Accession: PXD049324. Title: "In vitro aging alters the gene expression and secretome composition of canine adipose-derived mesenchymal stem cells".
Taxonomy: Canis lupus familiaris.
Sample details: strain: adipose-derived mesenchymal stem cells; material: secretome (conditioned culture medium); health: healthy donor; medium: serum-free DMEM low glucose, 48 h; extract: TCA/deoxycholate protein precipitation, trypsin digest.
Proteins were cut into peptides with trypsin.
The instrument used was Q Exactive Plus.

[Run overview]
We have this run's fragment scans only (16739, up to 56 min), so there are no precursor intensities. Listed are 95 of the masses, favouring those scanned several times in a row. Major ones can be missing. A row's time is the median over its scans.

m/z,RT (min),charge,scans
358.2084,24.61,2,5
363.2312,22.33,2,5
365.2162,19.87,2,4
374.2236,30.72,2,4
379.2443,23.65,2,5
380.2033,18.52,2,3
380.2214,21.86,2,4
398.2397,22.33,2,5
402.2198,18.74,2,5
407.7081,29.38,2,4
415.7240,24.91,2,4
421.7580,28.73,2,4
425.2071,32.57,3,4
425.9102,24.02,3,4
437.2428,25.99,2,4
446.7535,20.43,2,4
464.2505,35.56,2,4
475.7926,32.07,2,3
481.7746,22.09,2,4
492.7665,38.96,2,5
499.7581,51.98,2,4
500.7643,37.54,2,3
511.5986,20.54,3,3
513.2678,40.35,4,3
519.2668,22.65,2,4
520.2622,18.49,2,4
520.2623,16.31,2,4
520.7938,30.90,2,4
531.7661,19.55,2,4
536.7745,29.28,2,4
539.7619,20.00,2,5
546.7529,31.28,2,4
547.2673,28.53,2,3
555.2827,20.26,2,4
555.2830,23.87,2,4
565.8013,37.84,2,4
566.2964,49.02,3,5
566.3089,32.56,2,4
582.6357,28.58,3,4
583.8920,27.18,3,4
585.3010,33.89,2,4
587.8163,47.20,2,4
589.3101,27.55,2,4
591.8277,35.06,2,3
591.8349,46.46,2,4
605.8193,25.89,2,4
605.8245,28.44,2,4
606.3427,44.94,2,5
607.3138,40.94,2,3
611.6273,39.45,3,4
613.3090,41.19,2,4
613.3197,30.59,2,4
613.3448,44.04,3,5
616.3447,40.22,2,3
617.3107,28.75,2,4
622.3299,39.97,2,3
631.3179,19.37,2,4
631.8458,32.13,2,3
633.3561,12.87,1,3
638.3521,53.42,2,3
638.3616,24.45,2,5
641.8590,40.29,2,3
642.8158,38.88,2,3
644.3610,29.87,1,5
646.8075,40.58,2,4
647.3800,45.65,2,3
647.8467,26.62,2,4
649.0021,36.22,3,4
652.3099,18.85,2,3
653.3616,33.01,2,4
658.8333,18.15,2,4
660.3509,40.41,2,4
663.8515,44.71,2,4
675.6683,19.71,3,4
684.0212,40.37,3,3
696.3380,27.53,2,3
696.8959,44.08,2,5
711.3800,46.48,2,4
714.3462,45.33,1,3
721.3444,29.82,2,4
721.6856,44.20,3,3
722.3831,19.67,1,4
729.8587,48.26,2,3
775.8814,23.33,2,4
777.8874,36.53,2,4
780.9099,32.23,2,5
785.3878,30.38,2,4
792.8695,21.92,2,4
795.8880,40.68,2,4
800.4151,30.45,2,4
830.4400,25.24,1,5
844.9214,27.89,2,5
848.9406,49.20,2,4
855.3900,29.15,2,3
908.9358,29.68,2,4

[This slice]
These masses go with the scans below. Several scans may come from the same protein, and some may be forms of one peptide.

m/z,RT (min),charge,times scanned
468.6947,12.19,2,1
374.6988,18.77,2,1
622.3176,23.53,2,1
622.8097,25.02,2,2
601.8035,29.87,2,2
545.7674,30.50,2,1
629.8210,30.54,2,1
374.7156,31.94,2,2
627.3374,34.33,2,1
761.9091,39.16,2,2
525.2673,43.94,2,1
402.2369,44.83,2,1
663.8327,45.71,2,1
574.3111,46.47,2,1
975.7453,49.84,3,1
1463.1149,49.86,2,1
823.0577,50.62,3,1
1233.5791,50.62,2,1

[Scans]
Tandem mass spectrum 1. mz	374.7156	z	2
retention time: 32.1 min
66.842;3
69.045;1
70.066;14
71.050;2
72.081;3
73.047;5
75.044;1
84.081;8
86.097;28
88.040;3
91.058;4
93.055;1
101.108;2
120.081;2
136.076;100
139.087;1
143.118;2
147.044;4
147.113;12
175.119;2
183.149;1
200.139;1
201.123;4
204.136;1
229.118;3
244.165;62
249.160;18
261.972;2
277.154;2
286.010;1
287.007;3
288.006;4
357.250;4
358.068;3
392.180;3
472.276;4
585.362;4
Proposed peptide: no peptide assigned

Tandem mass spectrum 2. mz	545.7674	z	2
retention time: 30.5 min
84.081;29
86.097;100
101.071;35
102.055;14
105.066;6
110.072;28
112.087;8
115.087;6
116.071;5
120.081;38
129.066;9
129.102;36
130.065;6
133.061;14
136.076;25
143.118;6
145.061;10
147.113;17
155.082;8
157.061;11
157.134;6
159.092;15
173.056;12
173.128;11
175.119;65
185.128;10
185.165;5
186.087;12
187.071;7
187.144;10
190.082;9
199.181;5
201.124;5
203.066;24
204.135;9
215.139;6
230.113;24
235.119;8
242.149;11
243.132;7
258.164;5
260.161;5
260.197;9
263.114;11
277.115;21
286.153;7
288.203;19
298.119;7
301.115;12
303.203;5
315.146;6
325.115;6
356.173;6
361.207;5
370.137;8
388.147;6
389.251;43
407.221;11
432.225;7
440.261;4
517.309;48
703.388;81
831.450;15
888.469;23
Proposed peptide: SAGGDFGNPLR
Conf.: probable
From: Ras-related protein Rab-6B (A0A8C0MZM5)
Ion assignments:
84.081;29 = ?
86.097;100 = imm(L/I)
101.071;35 = ?
102.055;14 = ?
105.066;6 = ?
110.072;28 = ?
112.087;8 = imm(R-NH3)
115.087;6 = ?
116.071;5 = ?
120.081;38 = imm(F)
129.066;9 = ?
129.102;36 = ?
130.065;6 = ?
133.061;14 = ?
136.076;25 = ?
143.118;6 = ?
145.061;10 = ?
147.113;17 = ?
155.082;8 = ?
157.061;11 = ?
157.134;6 = ?
159.092;15 = ?
173.056;12 = ?
173.128;11 = ?
175.119;65 = y1
185.128;10 = ?
185.165;5 = ?
186.087;12 = internal AGG
187.071;7 = ?
187.144;10 = ?
190.082;9 = ?
199.181;5 = ?
201.124;5 = ?
203.066;24 = ?
204.135;9 = ?
215.139;6 = ?
230.113;24 = ?
235.119;8 = ?
242.149;11 = ?
243.132;7 = ?
258.164;5 = ?
260.161;5 = ?
260.197;9 = ?
263.114;11 = ?
277.115;21 = ?
286.153;7 = ?
288.203;19 = y2
298.119;7 = ?
301.115;12 = internal AGGD
303.203;5 = ?
315.146;6 = ?
325.115;6 = ?
356.173;6 = ?
361.207;5 = ?
370.137;8 = b5-H2O
388.147;6 = b5
389.251;43 = ?
407.221;11 = ?
432.225;7 = ?
440.261;4 = ?
517.309;48 = ?
703.388;81 = y6
831.450;15 = ?
888.469;23 = ?

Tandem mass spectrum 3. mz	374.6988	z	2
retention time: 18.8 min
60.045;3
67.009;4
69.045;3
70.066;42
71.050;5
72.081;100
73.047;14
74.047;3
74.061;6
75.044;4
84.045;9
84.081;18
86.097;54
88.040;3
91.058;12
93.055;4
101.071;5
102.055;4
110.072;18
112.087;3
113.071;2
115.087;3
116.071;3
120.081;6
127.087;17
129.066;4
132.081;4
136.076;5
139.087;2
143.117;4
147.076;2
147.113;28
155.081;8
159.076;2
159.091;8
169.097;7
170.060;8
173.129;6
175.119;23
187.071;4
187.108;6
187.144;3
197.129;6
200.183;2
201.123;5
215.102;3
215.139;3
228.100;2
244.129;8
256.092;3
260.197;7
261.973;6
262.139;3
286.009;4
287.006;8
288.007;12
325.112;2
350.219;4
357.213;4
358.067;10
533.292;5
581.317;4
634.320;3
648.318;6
Proposed peptide: no confident match

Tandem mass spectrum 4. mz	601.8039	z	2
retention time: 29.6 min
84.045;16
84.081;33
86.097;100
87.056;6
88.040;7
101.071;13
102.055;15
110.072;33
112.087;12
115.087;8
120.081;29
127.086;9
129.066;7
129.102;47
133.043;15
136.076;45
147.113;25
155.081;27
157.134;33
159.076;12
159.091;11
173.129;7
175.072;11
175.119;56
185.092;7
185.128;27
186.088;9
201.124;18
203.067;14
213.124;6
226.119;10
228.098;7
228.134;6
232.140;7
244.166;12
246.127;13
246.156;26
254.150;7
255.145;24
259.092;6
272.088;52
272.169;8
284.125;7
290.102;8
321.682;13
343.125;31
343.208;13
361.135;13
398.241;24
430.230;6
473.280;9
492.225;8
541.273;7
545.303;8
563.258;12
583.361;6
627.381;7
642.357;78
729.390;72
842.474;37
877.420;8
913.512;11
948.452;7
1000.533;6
Proposed peptide: DSSALSPGLEAR
Conf.: confident
From: Tankyrase 1 binding protein 1 (TNKS1BP1, A0A8P0NAH8)
Ion assignments:
84.045;16 = imm(E-H2O)
84.081;33 = ?
86.097;100 = imm(L/I)
87.056;6 = ?
88.040;7 = a1
101.071;13 = ?
102.055;15 = imm(E)
110.072;33 = ?
112.087;12 = imm(R-NH3)
115.087;8 = ?
120.081;29 = ?
127.086;9 = internal PG-CO
129.066;7 = ?
129.102;47 = ?
133.043;15 = ?
136.076;45 = ?
147.113;25 = ?
155.081;27 = internal PG
157.134;33 = internal AL-CO
159.076;12 = internal SA
159.091;11 = ?
173.129;7 = internal LS-CO
175.072;11 = a2
175.119;56 = y1
185.092;7 = internal SP
185.128;27 = internal AL
186.088;9 = ?
201.124;18 = internal LS
203.067;14 = b2
213.124;6 = ?
226.119;10 = ?
228.098;7 = ?
228.134;6 = ?
232.140;7 = ?
244.166;12 = ?
246.127;13 = ?
246.156;26 = y2
254.150;7 = ?
255.145;24 = ?
259.092;6 = ?
272.088;52 = b3-H2O
272.169;8 = ?
284.125;7 = ?
290.102;8 = b3
321.682;13 = y6 2+
343.125;31 = b4-H2O
343.208;13 = ?
361.135;13 = b4
398.241;24 = ?
430.230;6 = ?
473.280;9 = ?
492.225;8 = ?
541.273;7 = ?
545.303;8 = y5
563.258;12 = ?
583.361;6 = ?
627.381;7 = ?
642.357;78 = y6
729.390;72 = y7
842.474;37 = y8
877.420;8 = ?
913.512;11 = y9
948.452;7 = ?
1000.533;6 = ?

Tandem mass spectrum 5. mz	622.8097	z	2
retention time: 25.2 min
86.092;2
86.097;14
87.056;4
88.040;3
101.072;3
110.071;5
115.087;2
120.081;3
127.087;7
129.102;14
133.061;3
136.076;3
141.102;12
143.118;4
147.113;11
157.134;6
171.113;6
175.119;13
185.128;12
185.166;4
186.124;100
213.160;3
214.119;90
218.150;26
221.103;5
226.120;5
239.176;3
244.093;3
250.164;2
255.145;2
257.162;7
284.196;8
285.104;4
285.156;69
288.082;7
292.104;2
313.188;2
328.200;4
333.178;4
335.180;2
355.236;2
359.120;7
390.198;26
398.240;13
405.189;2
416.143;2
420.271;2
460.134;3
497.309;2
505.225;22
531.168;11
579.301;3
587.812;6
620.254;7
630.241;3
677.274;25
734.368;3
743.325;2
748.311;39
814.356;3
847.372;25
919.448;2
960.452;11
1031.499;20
Proposed peptide: NVALVAGDN(deam)GDAK
Conf.: confident
From: Extracellular matrix protein 1 (ECM1, A0A8I3P5P0)
Ion assignments:
86.092;2 = ?
86.097;14 = imm(L/I)
87.056;4 = a1
88.040;3 = imm(D)
101.072;3 = ?
110.071;5 = ?
115.087;2 = ?
120.081;3 = ?
127.087;7 = ?
129.102;14 = y1-H2O
133.061;3 = ?
136.076;3 = ?
141.102;12 = ?
143.118;4 = internal VA-CO
147.113;11 = y1
157.134;6 = internal AL-CO
171.113;6 = internal VA
175.119;13 = ?
185.128;12 = internal AL
185.166;4 = internal LV-CO
186.124;100 = a2
213.160;3 = internal LV
214.119;90 = b2
218.150;26 = y2
221.103;5 = ?
226.120;5 = ?
239.176;3 = ?
244.093;3 = internal AGD
250.164;2 = ?
255.145;2 = ?
257.162;7 = a3
284.196;8 = internal VAL
285.104;4 = ?
285.156;69 = b3
288.082;7 = internal GDN(deam)
292.104;2 = ?
313.188;2 = ?
328.200;4 = ?
333.178;4 = y3
335.180;2 = ?
355.236;2 = internal ALVA
359.120;7 = internal AGDN(deam)
390.198;26 = y4
398.240;13 = b4
405.189;2 = ?
416.143;2 = ?
420.271;2 = ?
460.134;3 = ?
497.309;2 = b5
505.225;22 = y5
531.168;11 = ?
579.301;3 = ?
587.812;6 = ?
620.254;7 = y6
630.241;3 = ?
677.274;25 = y7
734.368;3 = ?
743.325;2 = ?
748.311;39 = y8
814.356;3 = ?
847.372;25 = y9
919.448;2 = ?
960.452;11 = ?
1031.499;20 = y11

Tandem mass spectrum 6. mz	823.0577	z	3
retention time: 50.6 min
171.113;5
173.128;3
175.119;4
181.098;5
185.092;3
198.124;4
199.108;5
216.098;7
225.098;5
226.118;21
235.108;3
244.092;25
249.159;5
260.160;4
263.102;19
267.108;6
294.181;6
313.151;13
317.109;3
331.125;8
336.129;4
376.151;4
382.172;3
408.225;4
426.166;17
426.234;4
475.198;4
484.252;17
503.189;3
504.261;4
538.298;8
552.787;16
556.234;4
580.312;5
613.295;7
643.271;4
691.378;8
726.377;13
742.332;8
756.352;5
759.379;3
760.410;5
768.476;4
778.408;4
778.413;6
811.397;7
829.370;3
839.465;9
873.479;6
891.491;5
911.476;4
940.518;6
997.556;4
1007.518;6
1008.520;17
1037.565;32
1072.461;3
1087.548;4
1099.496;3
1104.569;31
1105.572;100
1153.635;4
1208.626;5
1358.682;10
Proposed peptide: NESPQSLGGSDWGNPTLLEHSLQ as its M+1 isotope
Conf.: confident
From: Extracellular matrix protein 1 (ECM1, A0A8I3P5P0)
Ion assignments:
171.113;5 = ?
173.128;3 = ?
175.119;4 = ?
181.098;5 = ?
185.092;3 = ?
198.124;4 = ?
199.108;5 = ?
216.098;7 = a2
225.098;5 = ?
226.118;21 = ?
235.108;3 = ?
244.092;25 = b2
249.159;5 = ?
260.160;4 = y2
263.102;19 = ?
267.108;6 = ?
294.181;6 = ?
313.151;13 = internal SPQ
317.109;3 = internal GGSD
331.125;8 = b3
336.129;4 = ?
376.151;4 = ?
382.172;3 = ?
408.225;4 = ?
426.166;17 = ?
426.234;4 = internal PQSL
475.198;4 = ?
484.252;17 = y4
503.189;3 = ?
504.261;4 = ?
538.298;8 = ?
552.787;16 = ?
556.234;4 = b5
580.312;5 = ?
613.295;7 = y5
643.271;4 = b6
691.378;8 = internal PTLLEH
726.377;13 = y6
742.332;8 = ?
756.352;5 = b7
759.379;3 = ?
760.410;5 = ?
768.476;4 = ?
778.408;4 = ?
778.413;6 = ?
811.397;7 = ?
829.370;3 = ?
839.465;9 = y7
873.479;6 = ?
891.491;5 = ?
911.476;4 = ?
940.518;6 = y8
997.556;4 = ?
1007.518;6 = ?
1008.520;17 = ?
1037.565;32 = y9
1072.461;3 = b11
1087.548;4 = ?
1099.496;3 = ?
1104.569;31 = ?
1105.572;100 = ?
1153.635;4 = ?
1208.626;5 = y11
1358.682;10 = ?

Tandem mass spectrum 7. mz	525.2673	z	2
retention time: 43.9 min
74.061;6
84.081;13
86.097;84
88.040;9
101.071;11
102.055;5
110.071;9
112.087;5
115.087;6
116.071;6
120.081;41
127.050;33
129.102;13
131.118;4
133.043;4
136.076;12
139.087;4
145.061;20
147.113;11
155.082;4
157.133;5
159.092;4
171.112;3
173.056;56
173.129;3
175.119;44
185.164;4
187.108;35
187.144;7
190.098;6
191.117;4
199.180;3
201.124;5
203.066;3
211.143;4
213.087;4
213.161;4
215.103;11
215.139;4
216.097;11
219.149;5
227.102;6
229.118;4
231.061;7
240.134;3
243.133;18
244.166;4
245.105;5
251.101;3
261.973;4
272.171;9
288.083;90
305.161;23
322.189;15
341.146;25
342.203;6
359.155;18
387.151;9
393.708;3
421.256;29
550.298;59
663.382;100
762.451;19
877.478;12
Proposed peptide: GDDVIEVFR
Conf.: confident
From: Bis(monoacylglycero)phosphate synthase CLN5 (CLN5, Q5JZQ9)
Ion assignments:
74.061;6 = ?
84.081;13 = ?
86.097;84 = imm(L/I)
88.040;9 = imm(D)
101.071;11 = ?
102.055;5 = imm(E)
110.071;9 = ?
112.087;5 = imm(R-NH3)
115.087;6 = ?
116.071;6 = ?
120.081;41 = imm(F)
127.050;33 = ?
129.102;13 = ?
131.118;4 = ?
133.043;4 = ?
136.076;12 = ?
139.087;4 = ?
145.061;20 = a2
147.113;11 = ?
155.082;4 = ?
157.133;5 = ?
159.092;4 = ?
171.112;3 = ?
173.056;56 = b2
173.129;3 = ?
175.119;44 = y1
185.164;4 = internal VI-CO
187.108;35 = internal DV-CO
187.144;7 = ?
190.098;6 = ?
191.117;4 = ?
199.180;3 = ?
201.124;5 = internal EV-CO
203.066;3 = internal DD-CO
211.143;4 = ?
213.087;4 = ?
213.161;4 = internal VI
215.103;11 = internal DV
215.139;4 = internal IE-CO
216.097;11 = ?
219.149;5 = ?
227.102;6 = ?
229.118;4 = internal EV
231.061;7 = internal DD
240.134;3 = ?
243.133;18 = internal IE
244.166;4 = ?
245.105;5 = ?
251.101;3 = ?
261.973;4 = ?
272.171;9 = ?
288.083;90 = b3
305.161;23 = y2-NH3
322.189;15 = y2
341.146;25 = ?
342.203;6 = internal VIE
359.155;18 = a4
387.151;9 = b4
393.708;3 = ?
421.256;29 = y3
550.298;59 = y4
663.382;100 = y5
762.451;19 = y6
877.478;12 = y7

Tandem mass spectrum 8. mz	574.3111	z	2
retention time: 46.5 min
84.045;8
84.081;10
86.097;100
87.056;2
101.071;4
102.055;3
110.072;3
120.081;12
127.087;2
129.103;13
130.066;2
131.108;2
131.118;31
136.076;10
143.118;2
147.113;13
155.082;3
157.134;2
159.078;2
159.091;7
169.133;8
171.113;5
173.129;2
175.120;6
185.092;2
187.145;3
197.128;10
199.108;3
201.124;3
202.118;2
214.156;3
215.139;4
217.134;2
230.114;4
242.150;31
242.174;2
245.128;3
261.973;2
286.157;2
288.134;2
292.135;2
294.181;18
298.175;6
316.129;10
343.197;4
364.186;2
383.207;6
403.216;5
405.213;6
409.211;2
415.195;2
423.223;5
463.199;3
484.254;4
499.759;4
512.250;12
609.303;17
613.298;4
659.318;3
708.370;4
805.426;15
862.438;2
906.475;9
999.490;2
Proposed peptide: LQTPVWEFK
Conf.: confident
From: Bis(monoacylglycero)phosphate synthase CLN5 (CLN5, Q5JZQ9)
Ion assignments:
84.045;8 = imm(E-H2O)
84.081;10 = imm(K-NH3)
86.097;100 = imm(L/I)
87.056;2 = ?
101.071;4 = imm(Q)
102.055;3 = imm(E)
110.072;3 = ?
120.081;12 = imm(F)
127.087;2 = ?
129.103;13 = y1-H2O
130.066;2 = ?
131.108;2 = ?
131.118;31 = ?
136.076;10 = ?
143.118;2 = ?
147.113;13 = y1
155.082;3 = ?
157.134;2 = ?
159.078;2 = ?
159.091;7 = imm(W)
169.133;8 = internal PV-CO
171.113;5 = internal TP-CO
173.129;2 = ?
175.120;6 = ?
185.092;2 = ?
187.145;3 = ?
197.128;10 = internal PV
199.108;3 = internal TP
201.124;3 = ?
202.118;2 = internal QT-CO
214.156;3 = a2
215.139;4 = ?
217.134;2 = ?
230.114;4 = internal QT
242.150;31 = b2
242.174;2 = ?
245.128;3 = ?
261.973;2 = ?
286.157;2 = internal VW
288.134;2 = internal WE-CO
292.135;2 = ?
294.181;18 = y2
298.175;6 = internal TPV
316.129;10 = internal WE
343.197;4 = b3
364.186;2 = ?
383.207;6 = internal PVW
403.216;5 = y6 2+
405.213;6 = y3-H2O
409.211;2 = ?
415.195;2 = internal VWE
423.223;5 = y3
463.199;3 = internal WEF
484.254;4 = internal TPVW
499.759;4 = ?
512.250;12 = internal PVWE
609.303;17 = y4
613.298;4 = ?
659.318;3 = internal PVWEF
708.370;4 = y5
805.426;15 = y6
862.438;2 = ?
906.475;9 = y7
999.490;2 = ?

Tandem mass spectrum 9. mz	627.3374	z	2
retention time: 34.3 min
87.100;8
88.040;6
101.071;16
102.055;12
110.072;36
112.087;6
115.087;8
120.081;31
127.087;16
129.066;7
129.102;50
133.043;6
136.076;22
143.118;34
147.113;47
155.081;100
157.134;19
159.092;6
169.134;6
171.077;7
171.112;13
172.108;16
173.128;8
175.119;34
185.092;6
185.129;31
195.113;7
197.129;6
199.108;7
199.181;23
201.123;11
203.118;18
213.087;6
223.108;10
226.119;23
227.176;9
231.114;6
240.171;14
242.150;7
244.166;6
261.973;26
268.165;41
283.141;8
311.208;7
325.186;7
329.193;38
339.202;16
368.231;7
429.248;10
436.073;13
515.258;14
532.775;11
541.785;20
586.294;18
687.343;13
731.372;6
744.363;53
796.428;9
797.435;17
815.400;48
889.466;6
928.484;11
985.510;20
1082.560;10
Proposed peptide: not identified

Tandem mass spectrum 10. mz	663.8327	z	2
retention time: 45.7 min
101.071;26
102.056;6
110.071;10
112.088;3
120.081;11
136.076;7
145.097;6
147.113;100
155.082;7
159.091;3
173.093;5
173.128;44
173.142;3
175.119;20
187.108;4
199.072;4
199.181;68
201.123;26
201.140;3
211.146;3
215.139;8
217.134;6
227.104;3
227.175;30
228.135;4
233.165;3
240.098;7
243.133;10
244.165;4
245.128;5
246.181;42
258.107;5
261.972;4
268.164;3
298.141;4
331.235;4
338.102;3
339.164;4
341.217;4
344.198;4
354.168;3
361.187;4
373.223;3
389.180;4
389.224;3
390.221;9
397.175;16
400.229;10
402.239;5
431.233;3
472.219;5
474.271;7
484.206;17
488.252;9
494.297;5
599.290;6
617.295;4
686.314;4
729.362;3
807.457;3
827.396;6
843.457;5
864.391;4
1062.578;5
Proposed peptide: unidentified

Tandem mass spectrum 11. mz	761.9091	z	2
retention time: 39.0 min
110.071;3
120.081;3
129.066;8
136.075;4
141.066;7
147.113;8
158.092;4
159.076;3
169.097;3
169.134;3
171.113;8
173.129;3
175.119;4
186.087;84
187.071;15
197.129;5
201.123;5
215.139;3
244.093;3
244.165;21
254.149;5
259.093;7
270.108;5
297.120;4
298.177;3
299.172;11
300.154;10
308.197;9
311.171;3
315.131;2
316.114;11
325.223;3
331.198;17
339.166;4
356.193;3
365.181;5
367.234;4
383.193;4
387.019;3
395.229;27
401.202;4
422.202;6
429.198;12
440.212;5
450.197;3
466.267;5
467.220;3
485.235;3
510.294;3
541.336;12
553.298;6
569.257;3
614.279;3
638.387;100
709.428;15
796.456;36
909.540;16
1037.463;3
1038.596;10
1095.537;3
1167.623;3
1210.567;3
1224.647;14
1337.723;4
Proposed peptide: GQLGEEISAPPLSPK
Conf.: confident
From: Extracellular matrix protein 1 (ECM1, A0A8I3P5P0)
Ion assignments:
110.071;3 = ?
120.081;3 = ?
129.066;8 = ?
136.075;4 = ?
141.066;7 = internal SA-H2O
147.113;8 = y1
158.092;4 = a2
159.076;3 = internal SA
169.097;3 = internal AP
169.134;3 = ?
171.113;8 = internal LG
173.129;3 = internal IS-CO
175.119;4 = ?
186.087;84 = b2
187.071;15 = internal GE
197.129;5 = ?
201.123;5 = internal IS
215.139;3 = ?
244.093;3 = ?
244.165;21 = y2
254.149;5 = ?
259.093;7 = internal EE
270.108;5 = ?
297.120;4 = ?
298.177;3 = internal PLS
299.172;11 = b3
300.154;10 = internal LGE
308.197;9 = internal PPL
311.171;3 = ?
315.131;2 = ?
316.114;11 = internal GEE
325.223;3 = ?
331.198;17 = y3
339.166;4 = b4-NH3
356.193;3 = b4
365.181;5 = ?
367.234;4 = ?
383.193;4 = ?
387.019;3 = ?
395.229;27 = internal PPLS
401.202;4 = internal EISA
422.202;6 = ?
429.198;12 = internal LGEE
440.212;5 = ?
450.197;3 = ?
466.267;5 = ?
467.220;3 = ?
485.235;3 = b5
510.294;3 = ?
541.336;12 = y5
553.298;6 = ?
569.257;3 = ?
614.279;3 = b6
638.387;100 = y6
709.428;15 = y7
796.456;36 = y8
909.540;16 = y9
1037.463;3 = ?
1038.596;10 = ?
1095.537;3 = ?
1167.623;3 = y11
1210.567;3 = ?
1224.647;14 = y12
1337.723;4 = y13

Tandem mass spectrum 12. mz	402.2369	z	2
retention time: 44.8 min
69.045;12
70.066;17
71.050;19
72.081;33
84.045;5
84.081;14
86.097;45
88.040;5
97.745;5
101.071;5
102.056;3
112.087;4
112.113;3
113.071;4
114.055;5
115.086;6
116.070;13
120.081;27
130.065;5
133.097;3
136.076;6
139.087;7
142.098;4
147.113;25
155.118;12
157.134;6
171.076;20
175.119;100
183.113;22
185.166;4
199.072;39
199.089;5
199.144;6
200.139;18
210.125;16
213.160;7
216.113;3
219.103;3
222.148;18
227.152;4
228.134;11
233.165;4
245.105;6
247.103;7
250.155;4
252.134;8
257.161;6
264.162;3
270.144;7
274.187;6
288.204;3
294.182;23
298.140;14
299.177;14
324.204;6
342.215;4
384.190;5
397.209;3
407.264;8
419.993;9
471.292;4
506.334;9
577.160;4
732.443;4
Proposed peptide: (+26)-DGVVLFK
Conf.: probable
From: Protein disulfide-isomerase (P4HB, A0A8C0PPD7)
Ion assignments:
69.045;12 = ?
70.066;17 = ?
71.050;19 = ?
72.081;33 = imm(V)
84.045;5 = ?
84.081;14 = imm(K-NH3)
86.097;45 = imm(L/I)
88.040;5 = imm(D)
97.745;5 = ?
101.071;5 = ?
102.056;3 = ?
112.087;4 = ?
112.113;3 = ?
113.071;4 = ?
114.055;5 = a1
115.086;6 = ?
116.070;13 = ?
120.081;27 = imm(F)
130.065;5 = ?
133.097;3 = ?
136.076;6 = ?
139.087;7 = ?
142.098;4 = ?
147.113;25 = y1
155.118;12 = ?
157.134;6 = ?
171.076;20 = a2
175.119;100 = ?
183.113;22 = ?
185.166;4 = ?
199.072;39 = b2
199.089;5 = ?
199.144;6 = ?
200.139;18 = ?
210.125;16 = ?
213.160;7 = ?
216.113;3 = ?
219.103;3 = ?
222.148;18 = ?
227.152;4 = ?
228.134;11 = ?
233.165;4 = ?
245.105;6 = ?
247.103;7 = ?
250.155;4 = ?
252.134;8 = ?
257.161;6 = ?
264.162;3 = ?
270.144;7 = a3
274.187;6 = ?
288.204;3 = ?
294.182;23 = y2
298.140;14 = b3
299.177;14 = ?
324.204;6 = ?
342.215;4 = ?
384.190;5 = ?
397.209;3 = b4
407.264;8 = y3
419.993;9 = ?
471.292;4 = ?
506.334;9 = y4
577.160;4 = ?
732.443;4 = ?

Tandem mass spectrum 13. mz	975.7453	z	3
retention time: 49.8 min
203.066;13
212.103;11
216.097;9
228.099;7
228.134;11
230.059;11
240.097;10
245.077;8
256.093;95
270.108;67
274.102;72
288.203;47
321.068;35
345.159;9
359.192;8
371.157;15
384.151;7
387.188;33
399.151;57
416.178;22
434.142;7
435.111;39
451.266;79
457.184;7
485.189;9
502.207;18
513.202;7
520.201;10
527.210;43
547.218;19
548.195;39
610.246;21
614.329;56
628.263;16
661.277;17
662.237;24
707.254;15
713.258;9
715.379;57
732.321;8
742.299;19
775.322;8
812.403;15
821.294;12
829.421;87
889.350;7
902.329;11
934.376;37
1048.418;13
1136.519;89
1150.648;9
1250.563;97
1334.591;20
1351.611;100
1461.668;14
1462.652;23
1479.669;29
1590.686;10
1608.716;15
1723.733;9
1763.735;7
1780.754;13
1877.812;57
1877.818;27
Proposed peptide: DSALC(cam)C(cam)NLNPGDEQTNC(cam)FNTYYLR
Conf.: confident
From: Extracellular matrix protein 1 (ECM1, A0A8I3P5P0)
Ion assignments:
203.066;13 = b2
212.103;11 = internal NP
216.097;9 = internal TN
228.099;7 = ?
228.134;11 = internal NL
230.059;11 = ?
240.097;10 = ?
245.077;8 = internal DE
256.093;95 = b3-H2O
270.108;67 = internal PGD
274.102;72 = b3
288.203;47 = y2
321.068;35 = internal C(cam)C(cam)
345.159;9 = internal ALC(cam)
359.192;8 = a4
371.157;15 = ?
384.151;7 = internal NPGD
387.188;33 = b4
399.151;57 = internal PGDE
416.178;22 = ?
434.142;7 = ?
435.111;39 = internal C(cam)C(cam)N
451.266;79 = y3
457.184;7 = ?
485.189;9 = ?
502.207;18 = internal C(cam)NLN
513.202;7 = ?
520.201;10 = ?
527.210;43 = internal PGDEQ
547.218;19 = b5
548.195;39 = internal LC(cam)C(cam)N
610.246;21 = ?
614.329;56 = y4
628.263;16 = ?
661.277;17 = ?
662.237;24 = ?
707.254;15 = b6
713.258;9 = ?
715.379;57 = y5
732.321;8 = ?
742.299;19 = ?
775.322;8 = ?
812.403;15 = ?
821.294;12 = b7
829.421;87 = y6
889.350;7 = ?
902.329;11 = ?
934.376;37 = b8
1048.418;13 = b9
1136.519;89 = y8
1150.648;9 = ?
1250.563;97 = y9
1334.591;20 = y10-NH3
1351.611;100 = y10
1461.668;14 = y11-H2O
1462.652;23 = y11-NH3
1479.669;29 = y11
1590.686;10 = ?
1608.716;15 = y12
1723.733;9 = y13
1763.735;7 = y14-NH3
1780.754;13 = y14
1877.812;57 = y15
1877.818;27 = ?

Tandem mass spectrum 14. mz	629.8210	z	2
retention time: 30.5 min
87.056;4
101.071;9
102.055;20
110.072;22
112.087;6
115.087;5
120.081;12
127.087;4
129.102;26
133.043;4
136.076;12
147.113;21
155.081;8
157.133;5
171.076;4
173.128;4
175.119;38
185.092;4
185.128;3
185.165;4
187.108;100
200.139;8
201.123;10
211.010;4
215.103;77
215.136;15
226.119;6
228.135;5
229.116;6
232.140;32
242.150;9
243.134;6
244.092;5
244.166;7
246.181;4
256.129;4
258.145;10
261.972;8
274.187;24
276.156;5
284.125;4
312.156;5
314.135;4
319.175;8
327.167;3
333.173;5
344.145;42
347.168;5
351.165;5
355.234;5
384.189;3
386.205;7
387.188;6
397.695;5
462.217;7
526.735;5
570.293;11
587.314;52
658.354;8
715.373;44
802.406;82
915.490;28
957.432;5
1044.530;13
Proposed peptide: DVELSGAPSEVR
Conf.: probable
From: Tankyrase 1 binding protein 1 (TNKS1BP1, A0A8P0NAH8)
Ion assignments:
87.056;4 = ?
101.071;9 = ?
102.055;20 = imm(E)
110.072;22 = ?
112.087;6 = imm(R-NH3)
115.087;5 = ?
120.081;12 = ?
127.087;4 = ?
129.102;26 = ?
133.043;4 = ?
136.076;12 = ?
147.113;21 = ?
155.081;8 = ?
157.133;5 = ?
171.076;4 = ?
173.128;4 = internal LS-CO
175.119;38 = y1
185.092;4 = internal PS
185.128;3 = ?
185.165;4 = ?
187.108;100 = a2
200.139;8 = ?
201.123;10 = internal LS
211.010;4 = ?
215.103;77 = b2
215.136;15 = ?
226.119;6 = internal GAP
228.135;5 = ?
229.116;6 = internal VE
232.140;32 = ?
242.150;9 = ?
243.134;6 = internal EL
244.092;5 = ?
244.166;7 = ?
246.181;4 = ?
256.129;4 = internal APS
258.145;10 = internal LSG
261.972;8 = ?
274.187;24 = y2
276.156;5 = ?
284.125;4 = ?
312.156;5 = ?
314.135;4 = internal PSE
319.175;8 = ?
327.167;3 = ?
333.173;5 = ?
344.145;42 = b3
347.168;5 = ?
351.165;5 = ?
355.234;5 = ?
384.189;3 = ?
386.205;7 = y3-NH3
387.188;6 = internal ELSG
397.695;5 = ?
462.217;7 = ?
526.735;5 = ?
570.293;11 = y5-NH3
587.314;52 = y5
658.354;8 = y6
715.373;44 = y7
802.406;82 = y8
915.490;28 = y9
957.432;5 = ?
1044.530;13 = y10

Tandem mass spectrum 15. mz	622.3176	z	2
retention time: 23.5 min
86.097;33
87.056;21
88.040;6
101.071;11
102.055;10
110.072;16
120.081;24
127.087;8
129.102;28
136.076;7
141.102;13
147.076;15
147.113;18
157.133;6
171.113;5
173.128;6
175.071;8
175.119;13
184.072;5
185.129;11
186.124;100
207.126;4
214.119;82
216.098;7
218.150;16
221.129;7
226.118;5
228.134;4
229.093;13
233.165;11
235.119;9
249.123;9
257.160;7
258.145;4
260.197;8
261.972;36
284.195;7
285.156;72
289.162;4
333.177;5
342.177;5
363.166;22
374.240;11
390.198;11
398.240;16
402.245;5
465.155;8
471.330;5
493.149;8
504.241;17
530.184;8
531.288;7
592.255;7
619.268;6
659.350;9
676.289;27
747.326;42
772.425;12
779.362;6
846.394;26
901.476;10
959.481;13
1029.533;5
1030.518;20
Relative to scan 5, this peptide measures about 0.98 Da lighter. Shared peaks include that scan's b2, b3, b4, y1, y2, y3 and y4. Moved by the same mass: that scan's y5 to 504.241, y6 to 619.268, y7 to 676.289, y8 to 747.326, y9 to 846.394.
Proposed peptide: NVALVAGDNGDAK
Conf.: confident
From: Extracellular matrix protein 1 (ECM1, A0A8I3P5P0)
Ion assignments:
86.097;33 = imm(L/I)
87.056;21 = a1
88.040;6 = imm(D)
101.071;11 = ?
102.055;10 = ?
110.072;16 = ?
120.081;24 = ?
127.087;8 = ?
129.102;28 = y1-H2O
136.076;7 = ?
141.102;13 = ?
147.076;15 = ?
147.113;18 = y1
157.133;6 = internal AL-CO
171.113;5 = internal VA
173.128;6 = ?
175.071;8 = ?
175.119;13 = ?
184.072;5 = ?
185.129;11 = internal AL
186.124;100 = a2
207.126;4 = ?
214.119;82 = b2
216.098;7 = ?
218.150;16 = y2
221.129;7 = ?
226.118;5 = ?
228.134;4 = internal VAG
229.093;13 = ?
233.165;11 = ?
235.119;9 = ?
249.123;9 = ?
257.160;7 = a3
258.145;4 = ?
260.197;8 = ?
261.972;36 = ?
284.195;7 = internal VAL
285.156;72 = b3
289.162;4 = ?
333.177;5 = y3
342.177;5 = ?
363.166;22 = ?
374.240;11 = ?
390.198;11 = y4
398.240;16 = b4
402.245;5 = ?
465.155;8 = ?
471.330;5 = ?
493.149;8 = ?
504.241;17 = y5
530.184;8 = ?
531.288;7 = ?
592.255;7 = ?
619.268;6 = y6
659.350;9 = ?
676.289;27 = y7
747.326;42 = y8
772.425;12 = ?
779.362;6 = ?
846.394;26 = y9
901.476;10 = ?
959.481;13 = y10
1029.533;5 = ?
1030.518;20 = y11

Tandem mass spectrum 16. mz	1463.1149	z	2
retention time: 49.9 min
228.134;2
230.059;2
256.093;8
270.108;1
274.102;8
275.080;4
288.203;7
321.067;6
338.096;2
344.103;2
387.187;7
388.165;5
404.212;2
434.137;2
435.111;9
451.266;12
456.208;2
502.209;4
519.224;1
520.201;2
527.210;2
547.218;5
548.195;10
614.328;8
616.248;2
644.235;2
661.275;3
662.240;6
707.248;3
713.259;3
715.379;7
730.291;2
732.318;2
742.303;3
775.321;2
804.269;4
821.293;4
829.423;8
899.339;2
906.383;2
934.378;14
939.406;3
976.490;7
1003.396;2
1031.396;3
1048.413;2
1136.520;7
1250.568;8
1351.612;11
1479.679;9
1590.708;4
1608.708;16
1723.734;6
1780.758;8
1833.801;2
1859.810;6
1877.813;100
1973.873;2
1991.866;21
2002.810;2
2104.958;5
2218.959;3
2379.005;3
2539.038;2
The same neutral mass as scan 13, in a different charge state and at about the same time. Shared peaks include scan 13's y8, y9, y10, y11, y12, y13, y14 and y15.
Proposed peptide: DSALC(cam)C(cam)NLNPGDEQTNC(cam)FNTYYLR
Conf.: confident
From: Extracellular matrix protein 1 (ECM1, A0A8I3P5P0)
Ion assignments:
228.134;2 = internal NL
230.059;2 = ?
256.093;8 = b3-H2O
270.108;1 = internal PGD
274.102;8 = b3
275.080;4 = internal C(cam)N
288.203;7 = y2
321.067;6 = internal C(cam)C(cam)
338.096;2 = ?
344.103;2 = ?
387.187;7 = b4
388.165;5 = internal C(cam)NL
404.212;2 = ?
434.137;2 = ?
435.111;9 = internal C(cam)C(cam)N
451.266;12 = y3
456.208;2 = ?
502.209;4 = internal C(cam)NLN
519.224;1 = a5
520.201;2 = ?
527.210;2 = internal PGDEQ
547.218;5 = b5
548.195;10 = internal LC(cam)C(cam)N
614.328;8 = y4
616.248;2 = ?
644.235;2 = ?
661.275;3 = ?
662.240;6 = ?
707.248;3 = b6
713.259;3 = ?
715.379;7 = y5
730.291;2 = ?
732.318;2 = ?
742.303;3 = ?
775.321;2 = ?
804.269;4 = b7-NH3
821.293;4 = b7
829.423;8 = y6
899.339;2 = ?
906.383;2 = a8
934.378;14 = b8
939.406;3 = y15 2+
976.490;7 = y7
1003.396;2 = ?
1031.396;3 = b9-NH3
1048.413;2 = b9
1136.520;7 = y8
1250.568;8 = y9
1351.612;11 = y10
1479.679;9 = y11
1590.708;4 = y12-H2O
1608.708;16 = y12
1723.734;6 = y13
1780.758;8 = y14
1833.801;2 = ?
1859.810;6 = y15-H2O
1877.813;100 = y15
1973.873;2 = ?
1991.866;21 = y16
2002.810;2 = ?
2104.958;5 = y17
2218.959;3 = y18
2379.005;3 = y19
2539.038;2 = y20

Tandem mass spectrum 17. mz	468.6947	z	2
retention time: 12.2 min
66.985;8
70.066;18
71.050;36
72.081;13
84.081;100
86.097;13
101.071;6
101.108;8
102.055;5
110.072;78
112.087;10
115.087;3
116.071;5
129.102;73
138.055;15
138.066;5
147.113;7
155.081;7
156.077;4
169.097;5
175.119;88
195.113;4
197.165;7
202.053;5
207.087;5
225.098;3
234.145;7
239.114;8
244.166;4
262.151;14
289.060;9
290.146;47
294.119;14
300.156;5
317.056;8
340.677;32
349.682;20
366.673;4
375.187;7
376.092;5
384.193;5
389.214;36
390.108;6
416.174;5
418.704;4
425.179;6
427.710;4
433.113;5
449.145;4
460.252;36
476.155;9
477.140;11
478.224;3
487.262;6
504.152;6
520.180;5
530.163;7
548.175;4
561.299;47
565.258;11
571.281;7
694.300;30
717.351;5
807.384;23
Proposed peptide: SC(triox)HTAVDR
Conf.: probable
From: Serotransferrin (TF, Q29443, Bos taurus), a common contaminant
Ion assignments:
66.985;8 = ?
70.066;18 = ?
71.050;36 = ?
72.081;13 = imm(V)
84.081;100 = ?
86.097;13 = ?
101.071;6 = ?
101.108;8 = ?
102.055;5 = ?
110.072;78 = imm(H)
112.087;10 = imm(R-NH3)
115.087;3 = ?
116.071;5 = ?
129.102;73 = ?
138.055;15 = ?
138.066;5 = ?
147.113;7 = ?
155.081;7 = ?
156.077;4 = ?
169.097;5 = ?
175.119;88 = y1
195.113;4 = ?
197.165;7 = ?
202.053;5 = ?
207.087;5 = ?
225.098;3 = ?
234.145;7 = ?
239.114;8 = internal HT
244.166;4 = ?
262.151;14 = ?
289.060;9 = internal C(triox)H
290.146;47 = y2
294.119;14 = ?
300.156;5 = ?
317.056;8 = ?
340.677;32 = y6-H2O 2+
349.682;20 = y6 2+
366.673;4 = ?
375.187;7 = ?
376.092;5 = b3
384.193;5 = ?
389.214;36 = y3
390.108;6 = internal C(triox)HT
416.174;5 = y7-H2O 2+
418.704;4 = ?
425.179;6 = y7 2+
427.710;4 = ?
433.113;5 = ?
449.145;4 = a4
460.252;36 = y4
476.155;9 = ?
477.140;11 = b4
478.224;3 = ?
487.262;6 = ?
504.152;6 = ?
520.180;5 = a5
530.163;7 = b5-H2O
548.175;4 = b5
561.299;47 = y5
565.258;11 = ?
571.281;7 = ?
694.300;30 = ?
717.351;5 = ?
807.384;23 = ?

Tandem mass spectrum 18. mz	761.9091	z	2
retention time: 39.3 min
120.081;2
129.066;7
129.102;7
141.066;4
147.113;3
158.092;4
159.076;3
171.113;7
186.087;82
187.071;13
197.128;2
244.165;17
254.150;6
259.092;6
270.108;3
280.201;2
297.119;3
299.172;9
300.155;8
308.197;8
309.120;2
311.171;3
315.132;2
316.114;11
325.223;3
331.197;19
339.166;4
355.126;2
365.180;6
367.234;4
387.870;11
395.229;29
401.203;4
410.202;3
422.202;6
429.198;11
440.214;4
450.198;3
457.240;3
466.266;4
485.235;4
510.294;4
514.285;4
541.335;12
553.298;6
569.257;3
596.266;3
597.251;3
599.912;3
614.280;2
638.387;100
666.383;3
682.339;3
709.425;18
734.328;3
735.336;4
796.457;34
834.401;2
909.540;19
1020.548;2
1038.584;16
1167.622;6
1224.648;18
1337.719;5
Same precursor as scan 11 and at about the same time. Shared peaks include that scan's y3, y5, y6, y7, y8, y9, y11 and y12.
Proposed peptide: GQLGEEISAPPLSPK
Conf.: confident
From: Extracellular matrix protein 1 (ECM1, A0A8I3P5P0)
Ion assignments:
120.081;2 = ?
129.066;7 = ?
129.102;7 = y1-H2O
141.066;4 = internal SA-H2O
147.113;3 = y1
158.092;4 = a2
159.076;3 = internal SA
171.113;7 = internal LG
186.087;82 = b2
187.071;13 = internal GE
197.128;2 = ?
244.165;17 = y2
254.150;6 = ?
259.092;6 = internal EE
270.108;3 = ?
280.201;2 = ?
297.119;3 = ?
299.172;9 = b3
300.155;8 = internal LGE
308.197;8 = internal PPL
309.120;2 = ?
311.171;3 = ?
315.132;2 = ?
316.114;11 = internal GEE
325.223;3 = ?
331.197;19 = y3
339.166;4 = b4-NH3
355.126;2 = ?
365.180;6 = ?
367.234;4 = ?
387.870;11 = ?
395.229;29 = internal PPLS
401.203;4 = internal EISA
410.202;3 = ?
422.202;6 = ?
429.198;11 = internal LGEE
440.214;4 = ?
450.198;3 = ?
457.240;3 = a5
466.266;4 = ?
485.235;4 = b5
510.294;4 = ?
514.285;4 = ?
541.335;12 = y5
553.298;6 = ?
569.257;3 = ?
596.266;3 = b6-H2O
597.251;3 = b6-NH3
599.912;3 = ?
614.280;2 = b6
638.387;100 = y6
666.383;3 = ?
682.339;3 = ?
709.425;18 = y7
734.328;3 = ?
735.336;4 = ?
796.457;34 = y8
834.401;2 = ?
909.540;19 = y9
1020.548;2 = ?
1038.584;16 = y10
1167.622;6 = y11
1224.648;18 = y12
1337.719;5 = ?

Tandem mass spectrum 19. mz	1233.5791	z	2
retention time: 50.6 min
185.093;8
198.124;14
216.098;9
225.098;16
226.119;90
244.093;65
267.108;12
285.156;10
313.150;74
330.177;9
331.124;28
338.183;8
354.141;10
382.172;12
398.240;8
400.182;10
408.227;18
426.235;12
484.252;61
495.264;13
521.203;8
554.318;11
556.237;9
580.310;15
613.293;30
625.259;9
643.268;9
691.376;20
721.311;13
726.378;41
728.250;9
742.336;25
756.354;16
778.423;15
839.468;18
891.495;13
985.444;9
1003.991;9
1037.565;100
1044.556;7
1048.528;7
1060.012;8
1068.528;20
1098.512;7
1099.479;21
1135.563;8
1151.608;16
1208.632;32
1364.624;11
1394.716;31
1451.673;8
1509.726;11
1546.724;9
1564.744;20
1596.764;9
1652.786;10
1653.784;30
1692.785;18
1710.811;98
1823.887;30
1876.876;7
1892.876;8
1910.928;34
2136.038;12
Proposed peptide: NESPQSLGGSDWGNPTLLEHSLQ
Conf.: confident
From: Extracellular matrix protein 1 (ECM1, A0A8I3P5P0)
Ion assignments:
185.093;8 = internal SP
198.124;14 = internal PQ-CO
216.098;9 = a2
225.098;16 = internal HS
226.119;90 = internal PQ
244.093;65 = b2
267.108;12 = internal EH
285.156;10 = ?
313.150;74 = internal SPQ
330.177;9 = ?
331.124;28 = b3
338.183;8 = internal HSL
354.141;10 = internal EHS
382.172;12 = ?
398.240;8 = ?
400.182;10 = internal SPQS
408.227;18 = ?
426.235;12 = internal PQSL
484.252;61 = y4
495.264;13 = ?
521.203;8 = ?
554.318;11 = internal PTLLE
556.237;9 = b5
580.310;15 = ?
613.293;30 = y5
625.259;9 = b6-H2O
643.268;9 = b6
691.376;20 = internal PTLLEH
721.311;13 = ?
726.378;41 = y6
728.250;9 = ?
742.336;25 = ?
756.354;16 = b7
778.423;15 = ?
839.468;18 = y7
891.495;13 = ?
985.444;9 = ?
1003.991;9 = ?
1037.565;100 = y9
1044.556;7 = ?
1048.528;7 = ?
1060.012;8 = y20-NH3 2+
1068.528;20 = y20 2+
1098.512;7 = ?
1099.479;21 = ?
1135.563;8 = ?
1151.608;16 = y10
1208.632;32 = y11
1364.624;11 = ?
1394.716;31 = y12
1451.673;8 = ?
1509.726;11 = y13
1546.724;9 = ?
1564.744;20 = ?
1596.764;9 = y14
1652.786;10 = ?
1653.784;30 = y15
1692.785;18 = y16-H2O
1710.811;98 = y16
1823.887;30 = y17
1876.876;7 = ?
1892.876;8 = ?
1910.928;34 = y18
2136.038;12 = y20

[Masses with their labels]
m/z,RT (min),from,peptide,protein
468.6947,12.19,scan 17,SC(triox)HTAVDR,"TF of Bos taurus, a contaminant"
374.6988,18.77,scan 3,not assigned,-
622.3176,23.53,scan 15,NVALVAGDNGDAK,ECM1
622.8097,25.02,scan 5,NVALVAGDN(deam)GDAK,ECM1
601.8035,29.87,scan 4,DSSALSPGLEAR,TNKS1BP1
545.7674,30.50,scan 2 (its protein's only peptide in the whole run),SAGGDFGNPLR,Ras-related protein Rab-6B (A0A8C0MZM5) (rests on one peptide)
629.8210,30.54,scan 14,DVELSGAPSEVR,TNKS1BP1
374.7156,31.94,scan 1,not assigned,-
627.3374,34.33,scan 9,not assigned,-
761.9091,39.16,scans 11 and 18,GQLGEEISAPPLSPK,ECM1
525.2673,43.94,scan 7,GDDVIEVFR,CLN5
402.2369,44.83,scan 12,(+26)-DGVVLFK,P4HB
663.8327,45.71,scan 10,not assigned,-
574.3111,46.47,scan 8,LQTPVWEFK,CLN5
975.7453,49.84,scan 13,DSALC(cam)C(cam)NLNPGDEQTNC(cam)FNTYYLR,ECM1
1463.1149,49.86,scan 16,DSALC(cam)C(cam)NLNPGDEQTNC(cam)FNTYYLR,ECM1
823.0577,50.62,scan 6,NESPQSLGGSDWGNPTLLEHSLQ as its M+1 isotope,ECM1
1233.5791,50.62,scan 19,NESPQSLGGSDWGNPTLLEHSLQ,ECM1

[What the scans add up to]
- Scans 4 and 14: 2 peptides of Tankyrase 1 binding protein 1 (TNKS1BP1, A0A8P0NAH8). These scans cover residues 1367-1378 and 1395-1406 of its 1738 residues.
- Scans 5, 6, 11, 13, 15, 16, 18 and 19: 4 peptides of Extracellular matrix protein 1 (ECM1, A0A8I3P5P0). These scans cover residues 504-540, 546-560 and 562-584 of its 584 residues.
- Scans 7 and 8: 2 peptides of Bis(monoacylglycero)phosphate synthase CLN5 (CLN5, Q5JZQ9). These scans cover residues 80-97 of its 350 residues.